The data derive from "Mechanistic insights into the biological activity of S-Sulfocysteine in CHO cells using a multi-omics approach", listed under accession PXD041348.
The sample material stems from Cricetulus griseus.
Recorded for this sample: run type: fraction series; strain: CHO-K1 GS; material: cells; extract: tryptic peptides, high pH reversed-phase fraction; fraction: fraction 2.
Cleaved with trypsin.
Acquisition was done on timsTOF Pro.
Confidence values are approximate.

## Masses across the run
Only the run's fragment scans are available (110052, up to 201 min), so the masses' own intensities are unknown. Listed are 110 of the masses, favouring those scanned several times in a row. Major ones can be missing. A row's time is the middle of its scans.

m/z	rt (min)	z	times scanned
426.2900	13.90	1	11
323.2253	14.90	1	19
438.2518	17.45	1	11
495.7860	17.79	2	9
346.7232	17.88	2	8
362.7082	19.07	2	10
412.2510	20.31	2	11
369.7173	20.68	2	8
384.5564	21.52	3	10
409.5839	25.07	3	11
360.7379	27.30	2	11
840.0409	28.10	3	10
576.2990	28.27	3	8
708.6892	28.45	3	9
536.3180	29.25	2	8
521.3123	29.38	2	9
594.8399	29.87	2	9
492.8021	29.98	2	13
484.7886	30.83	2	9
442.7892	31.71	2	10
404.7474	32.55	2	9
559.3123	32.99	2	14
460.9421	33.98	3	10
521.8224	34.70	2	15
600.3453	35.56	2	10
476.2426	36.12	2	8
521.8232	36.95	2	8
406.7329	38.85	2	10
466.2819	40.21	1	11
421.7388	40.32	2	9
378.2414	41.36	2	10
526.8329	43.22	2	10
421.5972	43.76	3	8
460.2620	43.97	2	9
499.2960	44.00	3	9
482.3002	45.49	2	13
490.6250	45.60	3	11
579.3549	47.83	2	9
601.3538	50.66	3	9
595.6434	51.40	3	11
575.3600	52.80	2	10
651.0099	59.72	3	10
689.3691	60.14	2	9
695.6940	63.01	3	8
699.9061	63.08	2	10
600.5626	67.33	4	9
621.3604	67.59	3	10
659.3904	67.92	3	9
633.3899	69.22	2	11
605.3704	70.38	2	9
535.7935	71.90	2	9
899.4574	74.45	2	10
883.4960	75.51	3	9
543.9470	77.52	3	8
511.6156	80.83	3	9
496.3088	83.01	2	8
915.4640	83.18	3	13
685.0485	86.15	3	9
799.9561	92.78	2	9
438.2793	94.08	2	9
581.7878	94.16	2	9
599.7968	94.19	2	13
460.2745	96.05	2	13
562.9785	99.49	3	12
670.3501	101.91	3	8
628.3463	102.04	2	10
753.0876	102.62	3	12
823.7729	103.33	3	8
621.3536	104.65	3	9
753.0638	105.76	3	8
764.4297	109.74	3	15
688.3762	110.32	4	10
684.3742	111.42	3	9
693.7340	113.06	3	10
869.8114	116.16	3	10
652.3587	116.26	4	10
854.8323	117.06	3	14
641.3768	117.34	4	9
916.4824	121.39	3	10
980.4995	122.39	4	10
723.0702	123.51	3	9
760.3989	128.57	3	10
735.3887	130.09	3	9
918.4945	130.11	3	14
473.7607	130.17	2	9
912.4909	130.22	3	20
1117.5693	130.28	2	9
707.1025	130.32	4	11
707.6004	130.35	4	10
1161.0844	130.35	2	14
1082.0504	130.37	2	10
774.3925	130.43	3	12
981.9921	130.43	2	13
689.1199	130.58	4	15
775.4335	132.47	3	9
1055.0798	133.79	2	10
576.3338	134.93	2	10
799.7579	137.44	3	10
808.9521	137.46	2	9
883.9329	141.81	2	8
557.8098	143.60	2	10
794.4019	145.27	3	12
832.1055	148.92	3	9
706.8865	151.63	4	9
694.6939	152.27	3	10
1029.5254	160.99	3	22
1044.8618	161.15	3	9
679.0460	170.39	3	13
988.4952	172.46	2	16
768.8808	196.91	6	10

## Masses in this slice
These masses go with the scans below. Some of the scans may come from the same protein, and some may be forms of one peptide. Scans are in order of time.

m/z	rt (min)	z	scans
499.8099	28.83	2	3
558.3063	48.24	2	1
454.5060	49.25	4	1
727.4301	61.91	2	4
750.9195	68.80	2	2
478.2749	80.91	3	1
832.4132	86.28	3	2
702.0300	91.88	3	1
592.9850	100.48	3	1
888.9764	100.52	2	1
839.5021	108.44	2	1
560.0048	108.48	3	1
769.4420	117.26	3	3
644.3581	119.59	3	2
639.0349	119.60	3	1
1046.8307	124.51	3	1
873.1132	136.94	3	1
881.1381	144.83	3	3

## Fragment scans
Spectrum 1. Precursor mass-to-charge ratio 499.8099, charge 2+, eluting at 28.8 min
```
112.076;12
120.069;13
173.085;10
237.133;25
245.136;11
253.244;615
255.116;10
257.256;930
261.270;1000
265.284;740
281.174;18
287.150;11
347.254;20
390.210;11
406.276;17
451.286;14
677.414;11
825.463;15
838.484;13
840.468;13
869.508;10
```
What each peak is: no ion series assigned
Candidate: none found

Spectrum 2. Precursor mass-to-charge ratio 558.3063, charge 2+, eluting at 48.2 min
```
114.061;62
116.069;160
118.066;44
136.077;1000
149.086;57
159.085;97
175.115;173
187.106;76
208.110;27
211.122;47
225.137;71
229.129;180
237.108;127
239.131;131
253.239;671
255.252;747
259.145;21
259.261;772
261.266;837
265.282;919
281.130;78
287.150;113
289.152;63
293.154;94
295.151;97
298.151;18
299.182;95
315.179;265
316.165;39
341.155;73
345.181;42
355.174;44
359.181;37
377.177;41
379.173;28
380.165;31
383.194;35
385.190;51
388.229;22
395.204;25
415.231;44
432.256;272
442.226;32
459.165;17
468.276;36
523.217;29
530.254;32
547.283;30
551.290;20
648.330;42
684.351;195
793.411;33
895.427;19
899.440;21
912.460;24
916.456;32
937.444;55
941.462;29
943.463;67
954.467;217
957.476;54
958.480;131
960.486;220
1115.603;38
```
What each peak is: y4 at 432.256; y5 +D at 547.283; y6 +T at 648.330; b1 +[TMTpro]-Y at 468.276; b3 +TD at 684.351; y3-18 at 315.179; y3-17 at 316.165; y4-17 at 415.231; y5-17 at 530.254; p at 1115.603; immonium Y at 136.077
Candidate: [TMTpro]-YTDVGTR
Estimated confidence: fairly high
Close rivals: nothing close
Source protein: Thioredoxin-related transmembrane protein 2 (Tmx2, G3HRH4)

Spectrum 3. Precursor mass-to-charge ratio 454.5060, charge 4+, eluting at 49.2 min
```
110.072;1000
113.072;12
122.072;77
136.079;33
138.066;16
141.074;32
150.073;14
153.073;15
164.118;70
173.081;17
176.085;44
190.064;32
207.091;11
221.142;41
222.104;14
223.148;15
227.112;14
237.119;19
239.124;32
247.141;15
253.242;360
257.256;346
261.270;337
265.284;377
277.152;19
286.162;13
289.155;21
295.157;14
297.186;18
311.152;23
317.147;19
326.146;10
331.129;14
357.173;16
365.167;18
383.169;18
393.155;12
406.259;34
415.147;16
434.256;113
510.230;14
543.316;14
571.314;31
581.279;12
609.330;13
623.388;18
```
What each peak is: b1 +[TMTpro]-E at 434.256; b2 +H at 571.314; b2^2 at 286.162; b2-18^2 at 277.152; a1 at 406.259; a2 at 543.316; immonium H at 110.072
Candidate: [TMTpro]-EHVGTDHLGNK[TMTpro]
Estimated confidence: low
Close rivals: nothing close
Source protein: Mimitin, mitochondrial (Ndufaf2, G3GV17), if the peptide is right

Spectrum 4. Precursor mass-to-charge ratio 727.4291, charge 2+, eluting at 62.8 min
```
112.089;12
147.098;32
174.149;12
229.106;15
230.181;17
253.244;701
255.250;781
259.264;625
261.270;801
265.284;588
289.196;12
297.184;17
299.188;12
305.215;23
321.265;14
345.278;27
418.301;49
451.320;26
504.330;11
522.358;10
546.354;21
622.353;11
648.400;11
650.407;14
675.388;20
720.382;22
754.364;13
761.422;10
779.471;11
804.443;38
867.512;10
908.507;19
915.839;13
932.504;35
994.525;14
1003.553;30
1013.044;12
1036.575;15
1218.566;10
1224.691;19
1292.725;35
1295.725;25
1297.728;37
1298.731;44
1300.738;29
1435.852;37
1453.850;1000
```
What each peak is: y1 +K[TMTpro] at 451.320; y2 +A at 522.358; y3 +Q at 650.407; y4 +E at 779.471; y5 +E at 908.507; y6 +Q at 1036.575; b1 +[TMTpro]-L at 418.301; b2 +Q at 546.354; b3 +E at 675.388; b4 +E at 804.443; b5 +Q at 932.504; b6 +A at 1003.553; p at 1453.850; tag ion at 305.215
Candidate: [TMTpro]-LQEEQAK[TMTpro]
Estimated confidence: fairly high
Close rivals: nothing close
Source protein: Inner centromere protein (A0A8C2MS42)

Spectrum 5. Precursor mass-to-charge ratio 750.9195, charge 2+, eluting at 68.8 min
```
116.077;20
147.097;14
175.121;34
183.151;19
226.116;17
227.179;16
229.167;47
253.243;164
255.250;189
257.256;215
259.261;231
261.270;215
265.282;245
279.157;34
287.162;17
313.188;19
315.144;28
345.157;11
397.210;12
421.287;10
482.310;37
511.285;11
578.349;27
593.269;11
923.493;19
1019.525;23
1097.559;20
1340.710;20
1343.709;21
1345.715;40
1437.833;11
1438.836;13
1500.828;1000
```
What each peak is: y1 +R at 175.121; y4 +PLP at 482.310; y8 at 923.493; y10 +SS at 1097.559; b3 +[TMTpro]-VSS at 578.349; b7 at 1019.525; p at 1500.828
Candidate: [TMTpro]-VSSPQSEPLPR
Estimated confidence: fairly high
Close rivals: nothing close
Source protein: RAB3 GTPase activating protein subunit 2 (Rab3gap2, A0A8C2LGW3)

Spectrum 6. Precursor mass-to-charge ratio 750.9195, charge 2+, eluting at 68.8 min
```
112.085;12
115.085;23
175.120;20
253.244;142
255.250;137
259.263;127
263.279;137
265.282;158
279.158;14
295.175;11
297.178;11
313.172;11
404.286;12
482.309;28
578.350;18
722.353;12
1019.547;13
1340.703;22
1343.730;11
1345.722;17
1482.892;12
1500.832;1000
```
The same precursor as scan 5 and at about the same time. Recurring here: scan 5's b3, b7, y1 and y4.
What each peak is: y1 +R at 175.120; y4 +PLP at 482.309; b1 +[TMTpro]-V at 404.286; b3 +SS at 578.350; b7 at 1019.547; y5-18^2 at 297.178
Candidate: [TMTpro]-VSSPQSEPLPR
Estimated confidence: fairly high
Close rivals: nothing close
Source protein: RAB3 GTPase activating protein subunit 2 (Rab3gap2, A0A8C2LGW3)

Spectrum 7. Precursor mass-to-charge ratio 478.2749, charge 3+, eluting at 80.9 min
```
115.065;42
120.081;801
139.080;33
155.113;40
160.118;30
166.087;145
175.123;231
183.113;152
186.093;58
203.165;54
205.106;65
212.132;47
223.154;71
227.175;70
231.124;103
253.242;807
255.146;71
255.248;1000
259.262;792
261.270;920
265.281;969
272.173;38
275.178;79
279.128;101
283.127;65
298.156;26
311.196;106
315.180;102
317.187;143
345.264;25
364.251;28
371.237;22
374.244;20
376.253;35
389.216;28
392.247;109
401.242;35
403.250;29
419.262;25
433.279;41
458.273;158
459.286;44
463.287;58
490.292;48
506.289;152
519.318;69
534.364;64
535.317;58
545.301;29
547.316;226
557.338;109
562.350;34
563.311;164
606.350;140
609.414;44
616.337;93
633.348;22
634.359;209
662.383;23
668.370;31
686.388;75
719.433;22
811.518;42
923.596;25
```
What each peak is: y2 +PR at 272.173; y3 +V at 371.237; y4 +S at 458.273; y5 +V at 557.338; y6 +E at 686.388; y9^3 +GSI at 315.180; b1 +[TMTpro]-A at 376.253; b2 +G at 433.279; b3 +G at 490.292; b4 +G at 547.316; b5 +S at 634.359; y2-17 at 255.146; y6-18 at 668.370; b5-18 at 616.337
Candidate: [TMTpro]-AGGGSIEVSVPR
Estimated confidence: fairly high
Close rivals: nothing close
Source protein: Far upstream element (FUSE) binding protein 3 (Fubp3, A0A8C2LXA1)

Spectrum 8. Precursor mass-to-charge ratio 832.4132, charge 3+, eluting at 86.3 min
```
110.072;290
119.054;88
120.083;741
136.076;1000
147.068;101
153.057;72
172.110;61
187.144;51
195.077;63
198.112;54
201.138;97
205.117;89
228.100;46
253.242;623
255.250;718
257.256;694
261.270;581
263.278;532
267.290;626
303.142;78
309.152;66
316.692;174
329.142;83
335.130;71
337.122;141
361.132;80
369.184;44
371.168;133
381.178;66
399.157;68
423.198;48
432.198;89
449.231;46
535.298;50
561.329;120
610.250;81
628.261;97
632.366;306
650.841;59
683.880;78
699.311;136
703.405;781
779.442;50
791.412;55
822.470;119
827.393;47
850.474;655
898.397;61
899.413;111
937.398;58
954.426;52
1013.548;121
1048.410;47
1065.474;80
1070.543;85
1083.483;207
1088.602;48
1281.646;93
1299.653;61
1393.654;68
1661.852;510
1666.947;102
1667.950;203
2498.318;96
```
What each peak is: y5 at 628.261; y6 +A at 699.311; y8 +AQ at 898.397; y10 +GQ at 1083.483; b2 +[TMTpro]-QQ at 561.329; b3 +A at 632.366; b4 +A at 703.405; b5 +F at 850.474; b6 +Y at 1013.548; b7 +G at 1070.543; b9 +QT at 1299.653; y5-18 at 610.250; y10-18 at 1065.474; b9-18 at 1281.646; a5 at 822.470; immonium H at 110.072; immonium F at 120.083; immonium Y at 136.076
Candidate: [TMTpro]-QQAAFYGQTLGQAQAHSQEQ
Estimated confidence: high
Close rivals: nothing close
Source protein: Far upstream element (FUSE) binding protein 3 (Fubp3, A0A8C2LXA1)

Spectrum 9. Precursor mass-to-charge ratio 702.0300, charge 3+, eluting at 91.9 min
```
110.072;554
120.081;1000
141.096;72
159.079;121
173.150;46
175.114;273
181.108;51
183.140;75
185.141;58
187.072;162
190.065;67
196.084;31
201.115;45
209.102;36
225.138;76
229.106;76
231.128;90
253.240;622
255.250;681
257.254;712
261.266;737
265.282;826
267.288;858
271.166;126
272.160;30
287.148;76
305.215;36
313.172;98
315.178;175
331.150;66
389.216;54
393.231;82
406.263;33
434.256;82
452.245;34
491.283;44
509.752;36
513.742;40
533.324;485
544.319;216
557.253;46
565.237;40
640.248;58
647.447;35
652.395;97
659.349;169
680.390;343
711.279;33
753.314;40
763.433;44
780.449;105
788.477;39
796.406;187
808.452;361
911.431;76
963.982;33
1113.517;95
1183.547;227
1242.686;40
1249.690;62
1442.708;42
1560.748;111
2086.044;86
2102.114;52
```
What each peak is: y5 at 544.319; y6 +D at 659.349; y7 +H at 796.406; y8 +D at 911.431; y11 +ASN at 1183.547; b1 +[TMTpro]-E at 434.256; b2 +V at 533.324; b3 +F at 680.390; b4 +Q at 808.452; b11 at 1560.748; a1 at 406.263; a3 at 652.395; int. IAS at 272.160; int. FQI at 389.216; immonium H at 110.072; immonium F at 120.081; tag ion at 305.215
Candidate: [TMTpro]-EVFQIASNDHDAAINR
Estimated confidence: high
Close rivals: nothing close
Source protein: DCC-interacting protein 13-alpha (I79_001451, G3GUS8)

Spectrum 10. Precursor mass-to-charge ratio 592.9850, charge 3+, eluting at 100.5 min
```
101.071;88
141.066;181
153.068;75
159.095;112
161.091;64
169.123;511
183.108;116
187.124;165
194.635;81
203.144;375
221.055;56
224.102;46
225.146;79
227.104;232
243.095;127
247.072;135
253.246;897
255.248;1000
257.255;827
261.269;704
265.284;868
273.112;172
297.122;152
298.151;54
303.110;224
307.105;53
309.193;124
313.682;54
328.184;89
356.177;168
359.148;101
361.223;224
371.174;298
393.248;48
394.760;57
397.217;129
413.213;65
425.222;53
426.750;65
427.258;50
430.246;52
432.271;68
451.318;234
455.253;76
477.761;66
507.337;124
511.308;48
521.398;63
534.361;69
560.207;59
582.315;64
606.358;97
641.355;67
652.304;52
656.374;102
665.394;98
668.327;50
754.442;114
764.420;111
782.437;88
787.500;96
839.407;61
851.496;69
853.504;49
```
What each peak is: y1 +K[TMTpro] at 451.318; y4 +VGM[Oxidation] at 754.442; y5 +P at 851.496; b2 +[Acetyl]-AE at 243.095; b3 +L at 356.177; b4 +V at 455.253; y5-64 at 787.500; a3 at 328.184; immonium Q at 101.071
Candidate: [Acetyl]-AELVQGQSAPVGM[Oxidation]K[TMTpro]
Estimated confidence: fairly high
Close rivals: nothing close
Source protein: Far upstream element (FUSE) binding protein 3 (Fubp3, A0A8C2LXA1)

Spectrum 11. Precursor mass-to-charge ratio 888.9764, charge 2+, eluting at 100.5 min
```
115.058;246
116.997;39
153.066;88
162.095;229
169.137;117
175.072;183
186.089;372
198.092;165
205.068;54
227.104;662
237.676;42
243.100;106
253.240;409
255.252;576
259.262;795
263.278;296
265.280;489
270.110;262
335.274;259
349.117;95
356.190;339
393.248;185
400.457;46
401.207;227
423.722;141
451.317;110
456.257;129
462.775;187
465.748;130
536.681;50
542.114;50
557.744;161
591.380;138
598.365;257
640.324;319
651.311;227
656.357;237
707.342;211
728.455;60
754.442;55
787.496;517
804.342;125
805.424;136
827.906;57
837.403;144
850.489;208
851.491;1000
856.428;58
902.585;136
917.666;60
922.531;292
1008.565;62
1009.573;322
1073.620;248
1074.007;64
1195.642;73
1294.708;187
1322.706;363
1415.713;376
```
The same neutral mass as scan 10, at another charge and at about the same time. The peaks in common include that scan's b2, y1, y4 and y5.
What each peak is: y1 +K[TMTpro] at 451.317; y2 +M[Oxidation] at 598.365; y4 +VG at 754.442; y5 +P at 851.491; y6 +A at 922.531; y7 +S at 1009.573; y10 +QGQ at 1322.706; b2 +[Acetyl]-AE at 243.100; b6 at 640.324; y3-64 at 591.380; y5-64 at 787.496; y8-64 at 1073.620; b8-18 at 837.403
Candidate: [Acetyl]-AELVQGQSAPVGM[Oxidation]K[TMTpro]
Estimated confidence: high
Close rivals: nothing close
Source protein: Far upstream element (FUSE) binding protein 3 (Fubp3, A0A8C2LXA1)

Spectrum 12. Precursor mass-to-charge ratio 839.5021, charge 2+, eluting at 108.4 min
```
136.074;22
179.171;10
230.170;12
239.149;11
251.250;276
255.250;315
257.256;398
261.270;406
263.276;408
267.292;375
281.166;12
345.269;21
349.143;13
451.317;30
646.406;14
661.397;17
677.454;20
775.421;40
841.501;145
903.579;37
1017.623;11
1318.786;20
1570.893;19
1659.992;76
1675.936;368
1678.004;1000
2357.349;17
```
What each peak is: y1 +K[TMTpro] at 451.317; y5 at 903.579; y6 +N at 1017.623; b4 at 775.421; p at 1678.004
Candidate: [TMTpro]-QDLNPELLK[TMTpro]
Estimated confidence: fairly high
Close rivals: nothing close
Source protein: RAB3 GTPase activating protein subunit 2 (Rab3gap2, A0A8C2LGW3)

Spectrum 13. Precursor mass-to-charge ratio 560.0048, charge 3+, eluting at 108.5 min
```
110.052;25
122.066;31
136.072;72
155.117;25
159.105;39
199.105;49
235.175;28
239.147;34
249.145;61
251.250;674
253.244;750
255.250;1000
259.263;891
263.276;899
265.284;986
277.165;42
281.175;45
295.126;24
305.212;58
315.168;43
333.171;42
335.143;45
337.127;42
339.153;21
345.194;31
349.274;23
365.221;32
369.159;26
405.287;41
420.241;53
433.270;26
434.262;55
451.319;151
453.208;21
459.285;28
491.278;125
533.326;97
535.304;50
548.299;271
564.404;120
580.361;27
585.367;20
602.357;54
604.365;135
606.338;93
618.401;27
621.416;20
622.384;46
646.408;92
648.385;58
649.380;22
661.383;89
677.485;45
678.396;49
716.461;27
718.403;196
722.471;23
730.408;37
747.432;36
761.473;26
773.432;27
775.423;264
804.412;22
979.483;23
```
What each peak is: y1 +K[TMTpro] at 451.319; y2 +L at 564.404; y3 +L at 677.485; b1 +[TMTpro]-Q at 433.270; b2 +D at 548.299; b3 +L at 661.383; b4 +N at 775.423; a4 at 747.432; tag ion at 305.212
Candidate: [TMTpro]-QDLNPELLK[TMTpro]
Estimated confidence: fairly high
Close rivals: nothing close
Source protein: RAB3 GTPase activating protein subunit 2 (Rab3gap2, A0A8C2LGW3)

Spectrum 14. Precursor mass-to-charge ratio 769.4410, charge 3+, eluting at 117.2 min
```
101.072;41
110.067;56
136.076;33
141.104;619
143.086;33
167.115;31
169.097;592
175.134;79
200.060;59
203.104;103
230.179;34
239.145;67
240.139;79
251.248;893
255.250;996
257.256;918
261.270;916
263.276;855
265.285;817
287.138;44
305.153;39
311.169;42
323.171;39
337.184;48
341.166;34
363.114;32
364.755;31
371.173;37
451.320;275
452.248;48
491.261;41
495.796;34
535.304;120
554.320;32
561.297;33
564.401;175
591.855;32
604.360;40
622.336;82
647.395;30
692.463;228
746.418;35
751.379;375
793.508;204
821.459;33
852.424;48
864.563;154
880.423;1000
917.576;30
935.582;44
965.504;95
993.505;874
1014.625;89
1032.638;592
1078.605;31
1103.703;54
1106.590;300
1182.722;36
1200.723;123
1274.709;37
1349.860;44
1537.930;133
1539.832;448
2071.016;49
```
What each peak is: y1 +K[TMTpro] at 451.320; y2 +I at 564.401; y3 +Q at 692.463; y4 +T at 793.508; y6 +AA at 935.582; y7 +P at 1032.638; y9 +PA at 1200.723; b2 +[TMTpro]-ET at 535.304; b3 +S at 622.336; b4 +E at 751.379; b5 +E at 880.423; b6 +L at 993.505; b7 +L at 1106.590; y6-18 at 917.576; y7-18 at 1014.625; y9-18 at 1182.722; y12-18 at 1537.930; a5 at 852.424; a6 at 965.504; int. APAA at 311.169; int. PAPA at 337.184; immonium Q at 101.072
Candidate: [TMTpro]-ETSEELLPAPAATQIK[TMTpro]
Estimated confidence: high
Close rivals: nothing close
Source protein: Mimitin, mitochondrial (Ndufaf2, G3GV17)

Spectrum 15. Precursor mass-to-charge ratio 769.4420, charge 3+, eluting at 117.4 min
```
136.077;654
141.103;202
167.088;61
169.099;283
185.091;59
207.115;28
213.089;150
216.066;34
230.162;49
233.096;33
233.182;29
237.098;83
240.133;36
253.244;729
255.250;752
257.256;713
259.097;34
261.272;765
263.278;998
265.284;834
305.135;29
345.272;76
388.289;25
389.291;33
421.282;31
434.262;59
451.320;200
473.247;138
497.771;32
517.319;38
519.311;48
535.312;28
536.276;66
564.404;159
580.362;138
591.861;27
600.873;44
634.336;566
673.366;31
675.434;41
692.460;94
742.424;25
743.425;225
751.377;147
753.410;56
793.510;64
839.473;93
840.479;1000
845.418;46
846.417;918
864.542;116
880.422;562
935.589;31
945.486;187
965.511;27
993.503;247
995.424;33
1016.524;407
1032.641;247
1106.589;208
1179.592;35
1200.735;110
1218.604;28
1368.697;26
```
The same precursor as scan 14 and at about the same time. The peaks in common include that scan's b7, y1, y2, y3, y4, y6, y7 and y9.
What each peak is: y1 +K[TMTpro] at 451.320; y2 +I at 564.404; y3 +Q at 692.460; y4 +T at 793.510; y5 +A at 864.542; y6 +A at 935.589; y7 +P at 1032.641; y9 +PA at 1200.735; y9^2 at 600.873; b1 +[TMTpro]-E at 434.262; b2 +T at 535.312; b4 +SE at 751.377; b5 +E at 880.422; b6 +L at 993.503; b7 +L at 1106.589; y3-17 at 675.434; y9-18^2 at 591.861; a6 at 965.511
Candidate: [TMTpro]-ETSEELLPAPAATQIK[TMTpro]
Estimated confidence: high
Close rivals: nothing close
Source protein: Mimitin, mitochondrial (Ndufaf2, G3GV17)

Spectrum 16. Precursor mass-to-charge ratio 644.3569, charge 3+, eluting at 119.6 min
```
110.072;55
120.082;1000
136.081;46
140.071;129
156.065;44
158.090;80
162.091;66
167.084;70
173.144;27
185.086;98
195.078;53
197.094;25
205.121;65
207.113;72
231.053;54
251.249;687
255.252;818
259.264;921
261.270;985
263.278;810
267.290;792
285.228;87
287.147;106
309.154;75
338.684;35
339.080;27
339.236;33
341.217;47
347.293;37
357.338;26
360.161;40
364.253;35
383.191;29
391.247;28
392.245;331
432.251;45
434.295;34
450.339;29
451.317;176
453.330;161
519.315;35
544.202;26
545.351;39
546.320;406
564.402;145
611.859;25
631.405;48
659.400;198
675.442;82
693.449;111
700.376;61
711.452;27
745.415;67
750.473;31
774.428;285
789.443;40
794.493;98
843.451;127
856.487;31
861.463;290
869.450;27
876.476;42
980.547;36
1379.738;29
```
What each peak is: y1 +K[TMTpro] at 451.317; y2 +I at 564.402; y3 +E at 693.449; y4 +T at 794.493; b1 +[TMTpro]-S at 392.245; b3 +PG at 546.320; b4 +L at 659.400; b5 +D at 774.428; b6 +S at 861.463; y1-17 at 434.295; y3-18 at 675.442; b6-18 at 843.451; a1 at 364.253; a4 at 631.405; int. PGLD at 383.191; immonium F at 120.082
Candidate: [TMTpro]-SPGLDSFETEIK[TMTpro]
Estimated confidence: high
Close rivals: nothing close
Source protein: RAB3 GTPase activating protein subunit 2 (Rab3gap2, A0A8C2LGW3)

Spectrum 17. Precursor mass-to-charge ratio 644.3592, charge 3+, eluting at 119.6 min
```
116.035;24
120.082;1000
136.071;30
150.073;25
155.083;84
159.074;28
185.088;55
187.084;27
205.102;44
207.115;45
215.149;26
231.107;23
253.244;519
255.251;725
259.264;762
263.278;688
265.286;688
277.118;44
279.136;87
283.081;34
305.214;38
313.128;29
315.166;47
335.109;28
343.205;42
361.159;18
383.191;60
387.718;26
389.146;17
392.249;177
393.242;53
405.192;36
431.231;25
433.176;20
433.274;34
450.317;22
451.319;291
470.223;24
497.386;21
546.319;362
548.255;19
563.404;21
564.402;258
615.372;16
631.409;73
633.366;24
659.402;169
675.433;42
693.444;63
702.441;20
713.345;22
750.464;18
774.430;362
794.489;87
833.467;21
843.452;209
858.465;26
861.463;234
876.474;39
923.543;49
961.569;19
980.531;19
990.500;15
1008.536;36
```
Same precursor as scan 16 and at about the same time. Shared peaks include that scan's b3, b4, b5, b6, y1, y2, y3 and y4.
What each peak is: y1 +K[TMTpro] at 451.319; y2 +I at 564.402; y3 +E at 693.444; y4 +T at 794.489; y5 +E at 923.543; b1 +[TMTpro]-S at 392.249; b3 +PG at 546.319; b4 +L at 659.402; b5 +D at 774.430; b6 +S at 861.463; b7 +F at 1008.536; y3-18 at 675.433; b6-18 at 843.452; a4 at 631.409; a6 at 833.467; a7 at 980.531; int. PG at 155.083; int. FE at 277.118; int. PGLD at 383.191; int. PGLDS at 470.223; immonium F at 120.082; tag ion at 305.214
Candidate: [TMTpro]-SPGLDSFETEIK[TMTpro]
Estimated confidence: high
Close rivals: nothing close
Source protein: RAB3 GTPase activating protein subunit 2 (Rab3gap2, A0A8C2LGW3)

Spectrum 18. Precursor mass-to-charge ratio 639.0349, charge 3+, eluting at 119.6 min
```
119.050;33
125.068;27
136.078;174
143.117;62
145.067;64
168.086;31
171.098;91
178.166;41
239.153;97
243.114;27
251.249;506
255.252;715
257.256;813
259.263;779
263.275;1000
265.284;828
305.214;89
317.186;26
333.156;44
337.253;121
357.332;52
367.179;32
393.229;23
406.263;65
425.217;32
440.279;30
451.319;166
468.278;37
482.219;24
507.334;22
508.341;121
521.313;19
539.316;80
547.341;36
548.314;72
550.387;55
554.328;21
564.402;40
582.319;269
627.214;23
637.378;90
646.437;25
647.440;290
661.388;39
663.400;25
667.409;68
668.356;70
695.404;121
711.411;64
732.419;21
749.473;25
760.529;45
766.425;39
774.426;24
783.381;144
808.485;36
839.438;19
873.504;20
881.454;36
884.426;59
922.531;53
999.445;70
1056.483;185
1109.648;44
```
What each peak is: y1 +K[TMTpro] at 451.319; y2 +V at 550.387; y3 +P at 647.440; y4 +L at 760.529; b2 +[TMTpro]-FS at 539.316; b3 +E at 668.356; b4 +D at 783.381; b5 +T at 884.426; b6 +D at 999.445; b7 +G at 1056.483; b2-18 at 521.313; tag ion at 305.214
Candidate: [TMTpro]-FSEDTDGVLPVK[TMTpro]
Estimated confidence: fairly high
Close rivals: nothing close
Source protein: RAB3 GTPase activating protein subunit 2 (Rab3gap2, A0A8C2LGW3)

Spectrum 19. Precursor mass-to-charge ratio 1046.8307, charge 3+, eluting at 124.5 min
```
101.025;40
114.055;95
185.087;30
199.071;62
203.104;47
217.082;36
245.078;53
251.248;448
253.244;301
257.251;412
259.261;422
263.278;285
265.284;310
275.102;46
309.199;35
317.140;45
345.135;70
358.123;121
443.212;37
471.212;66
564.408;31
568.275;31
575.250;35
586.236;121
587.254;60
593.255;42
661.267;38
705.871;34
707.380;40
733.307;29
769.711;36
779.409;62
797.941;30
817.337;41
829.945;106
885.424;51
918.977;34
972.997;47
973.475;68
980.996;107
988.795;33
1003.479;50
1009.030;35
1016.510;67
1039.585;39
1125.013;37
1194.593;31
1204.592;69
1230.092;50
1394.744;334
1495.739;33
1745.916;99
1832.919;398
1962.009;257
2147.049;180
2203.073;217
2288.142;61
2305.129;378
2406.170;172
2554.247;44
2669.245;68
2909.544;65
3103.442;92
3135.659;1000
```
What each peak is: y9 at 1394.744; y10^2 +Y at 779.409; y11^2 +T at 829.945; y12 +S at 1745.916; y13 +S at 1832.919; y15^2 +GA at 980.996; y16^2 +A at 1016.510; y17 +D at 2147.049; y19 +TG at 2305.129; y20 +T at 2406.170; b1 +[Acetyl]-A at 114.055; b3 +DE at 358.123; b4 +I at 471.212; b5 +D at 586.236; b6 +F at 733.307; y19-17 at 2288.142; y20-18^2 at 1194.593; a4 at 443.212
Candidate: [Acetyl]-ADEIDFTTGDAGASSTYPMQC[Carbamidomethyl]SALRK[TMTpro]
Estimated confidence: high
Close rivals: nothing close
Source protein: Eukaryotic translation initiation factor 5A (Eif5a2, A0A9J7KDU8)

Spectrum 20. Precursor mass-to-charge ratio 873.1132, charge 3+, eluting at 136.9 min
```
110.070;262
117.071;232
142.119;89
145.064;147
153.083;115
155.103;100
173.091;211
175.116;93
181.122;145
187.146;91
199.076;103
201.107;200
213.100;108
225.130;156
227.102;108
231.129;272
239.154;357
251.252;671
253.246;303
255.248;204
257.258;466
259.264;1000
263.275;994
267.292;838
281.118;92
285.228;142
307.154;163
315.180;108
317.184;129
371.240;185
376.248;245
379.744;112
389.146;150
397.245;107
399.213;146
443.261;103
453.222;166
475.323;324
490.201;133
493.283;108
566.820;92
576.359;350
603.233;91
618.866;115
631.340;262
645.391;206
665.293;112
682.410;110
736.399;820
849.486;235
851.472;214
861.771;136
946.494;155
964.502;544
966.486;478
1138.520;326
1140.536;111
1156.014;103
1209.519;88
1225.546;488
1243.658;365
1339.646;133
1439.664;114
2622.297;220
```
What each peak is: y1 +R at 175.116; y10 at 1138.520; y11 +S at 1225.546; y13 +TL at 1439.664; b1 +[TMTpro]-A at 376.248; b2 +V at 475.323; b3 +T at 576.359; b4 +C[Carbamidomethyl] at 736.399; b5 +I at 849.486; b6 +D at 964.502; b6-18 at 946.494; int. C[Carbamidomethyl]ID at 389.146
Candidate: [TMTpro]-AVTC[Carbamidomethyl]IDLTTLSGDDTFSNVQR
Estimated confidence: high
Close rivals: nothing close
Source protein: Deoxyribose-phosphate aldolase (H671_8g19415, A0A061HWY5)

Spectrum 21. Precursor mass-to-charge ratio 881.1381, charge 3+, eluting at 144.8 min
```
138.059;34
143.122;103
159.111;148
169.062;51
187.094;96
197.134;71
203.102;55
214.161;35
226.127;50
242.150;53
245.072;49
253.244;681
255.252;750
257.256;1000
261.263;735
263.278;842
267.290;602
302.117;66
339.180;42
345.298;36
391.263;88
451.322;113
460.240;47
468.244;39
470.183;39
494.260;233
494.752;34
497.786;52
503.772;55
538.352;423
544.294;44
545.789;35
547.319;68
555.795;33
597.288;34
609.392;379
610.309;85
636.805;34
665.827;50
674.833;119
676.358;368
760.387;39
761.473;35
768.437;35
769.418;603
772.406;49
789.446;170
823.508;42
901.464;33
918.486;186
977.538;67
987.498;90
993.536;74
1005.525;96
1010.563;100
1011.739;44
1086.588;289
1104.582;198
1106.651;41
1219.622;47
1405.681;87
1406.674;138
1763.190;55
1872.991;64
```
What each peak is: y1 +K[TMTpro] at 451.322; y2 +S at 538.352; y3 +A at 609.392; y4 +C[Carbamidomethyl] at 769.418; y6 +QL at 1010.563; b2 +[TMTpro]-NQ at 547.319; b3 +E at 676.358; b4 +L at 789.446; b5 +E at 918.486; b6 +S at 1005.525; b7 +V at 1104.582; b8 +D at 1219.622; b10 +EG at 1405.681; b14 at 1872.991; y6-17 at 993.536; b4-17 at 772.406; b5-17 at 901.464; b6-18 at 987.498; b7-18 at 1086.588; a1 at 391.263; b10 M+1 at 1406.674
Candidate: [TMTpro]-NQELESVDEGLLQLC[Carbamidomethyl]ASK[TMTpro]
Estimated confidence: high
Close rivals: nothing close
Source protein: RAB3 GTPase activating protein subunit 2 (Rab3gap2, A0A8C2LGW3)

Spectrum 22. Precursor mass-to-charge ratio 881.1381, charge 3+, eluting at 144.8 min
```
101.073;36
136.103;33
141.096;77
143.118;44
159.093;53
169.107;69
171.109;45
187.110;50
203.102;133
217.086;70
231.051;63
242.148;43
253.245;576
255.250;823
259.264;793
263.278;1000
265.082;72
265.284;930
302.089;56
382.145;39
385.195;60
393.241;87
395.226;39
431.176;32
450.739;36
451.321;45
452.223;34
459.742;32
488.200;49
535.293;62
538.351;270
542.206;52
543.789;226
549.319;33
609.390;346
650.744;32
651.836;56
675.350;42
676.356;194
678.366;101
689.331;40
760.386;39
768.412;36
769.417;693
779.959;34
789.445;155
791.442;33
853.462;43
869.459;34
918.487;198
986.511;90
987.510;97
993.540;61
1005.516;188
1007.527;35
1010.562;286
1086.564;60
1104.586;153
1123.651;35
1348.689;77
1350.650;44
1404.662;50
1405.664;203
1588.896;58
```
Same precursor as scan 21 and at about the same time. Shared peaks include scan 21's b6, b7, b10, y1, y2, y3, y4 and y6.
What each peak is: y1 +K[TMTpro] at 451.321; y2 +S at 538.351; y3 +A at 609.390; y4 +C[Carbamidomethyl] at 769.417; y6 +QL at 1010.562; y7 +L at 1123.651; b3 +[TMTpro]-NQE at 676.356; b4 +L at 789.445; b5 +E at 918.487; b6 +S at 1005.516; b7 +V at 1104.586; b10 +DEG at 1405.664; y6-17 at 993.540; y13-18^2 at 853.462; b6-18 at 987.510; b7-18 at 1086.564; int. ESVD at 431.176
Candidate: [TMTpro]-NQELESVDEGLLQLC[Carbamidomethyl]ASK[TMTpro]
Estimated confidence: high
Close rivals: nothing close
Source protein: RAB3 GTPase activating protein subunit 2 (Rab3gap2, A0A8C2LGW3)

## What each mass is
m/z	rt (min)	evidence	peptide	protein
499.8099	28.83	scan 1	unknown	-
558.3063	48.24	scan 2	[TMTpro]-YTDVGTR	Tmx2
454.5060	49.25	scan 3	[TMTpro]-EHVGTDHLGNK[TMTpro] (uncertain)	Ndufaf2, if the peptide is right
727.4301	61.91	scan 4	[TMTpro]-LQEEQAK[TMTpro]	Inner centromere protein (A0A8C2MS42)
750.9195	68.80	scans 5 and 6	[TMTpro]-VSSPQSEPLPR	Rab3gap2
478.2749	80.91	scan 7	[TMTpro]-AGGGSIEVSVPR	Fubp3
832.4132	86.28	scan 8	[TMTpro]-QQAAFYGQTLGQAQAHSQEQ	Fubp3
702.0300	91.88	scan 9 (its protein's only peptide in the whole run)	[TMTpro]-EVFQIASNDHDAAINR	DCC-interacting protein 13-alpha (G3GUS8) (rests on one peptide)
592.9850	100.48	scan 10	[Acetyl]-AELVQGQSAPVGM[Oxidation]K[TMTpro]	Fubp3
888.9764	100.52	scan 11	[Acetyl]-AELVQGQSAPVGM[Oxidation]K[TMTpro]	Fubp3
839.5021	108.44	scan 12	[TMTpro]-QDLNPELLK[TMTpro]	Rab3gap2
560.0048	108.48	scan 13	[TMTpro]-QDLNPELLK[TMTpro]	Rab3gap2
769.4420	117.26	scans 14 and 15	[TMTpro]-ETSEELLPAPAATQIK[TMTpro]	Ndufaf2
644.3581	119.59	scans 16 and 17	[TMTpro]-SPGLDSFETEIK[TMTpro]	Rab3gap2
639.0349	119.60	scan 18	[TMTpro]-FSEDTDGVLPVK[TMTpro]	Rab3gap2
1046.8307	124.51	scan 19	[Acetyl]-ADEIDFTTGDAGASSTYPMQC[Carbamidomethyl]SALRK[TMTpro]	Eif5a2
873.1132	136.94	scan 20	[TMTpro]-AVTC[Carbamidomethyl]IDLTTLSGDDTFSNVQR	Deoxyribose-phosphate aldolase (A0A061HWY5)
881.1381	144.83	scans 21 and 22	[TMTpro]-NQELESVDEGLLQLC[Carbamidomethyl]ASK[TMTpro]	Rab3gap2

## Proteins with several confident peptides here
- Scans 5, 6, 12, 13, 16, 17, 18, 21 and 22: 5 peptides of RAB3 GTPase activating protein subunit 2 (Rab3gap2, A0A8C2LGW3). These scans cover residues 567-578, 621-638, 699-710, 913-923 and 948-956 of its 1389 residues.
- Scans 7, 8, 10 and 11: 3 peptides of Far upstream element (FUSE) binding protein 3 (Fubp3, A0A8C2LXA1). These scans cover residues 2-15, 251-262 and 549-568 of its 568 residues.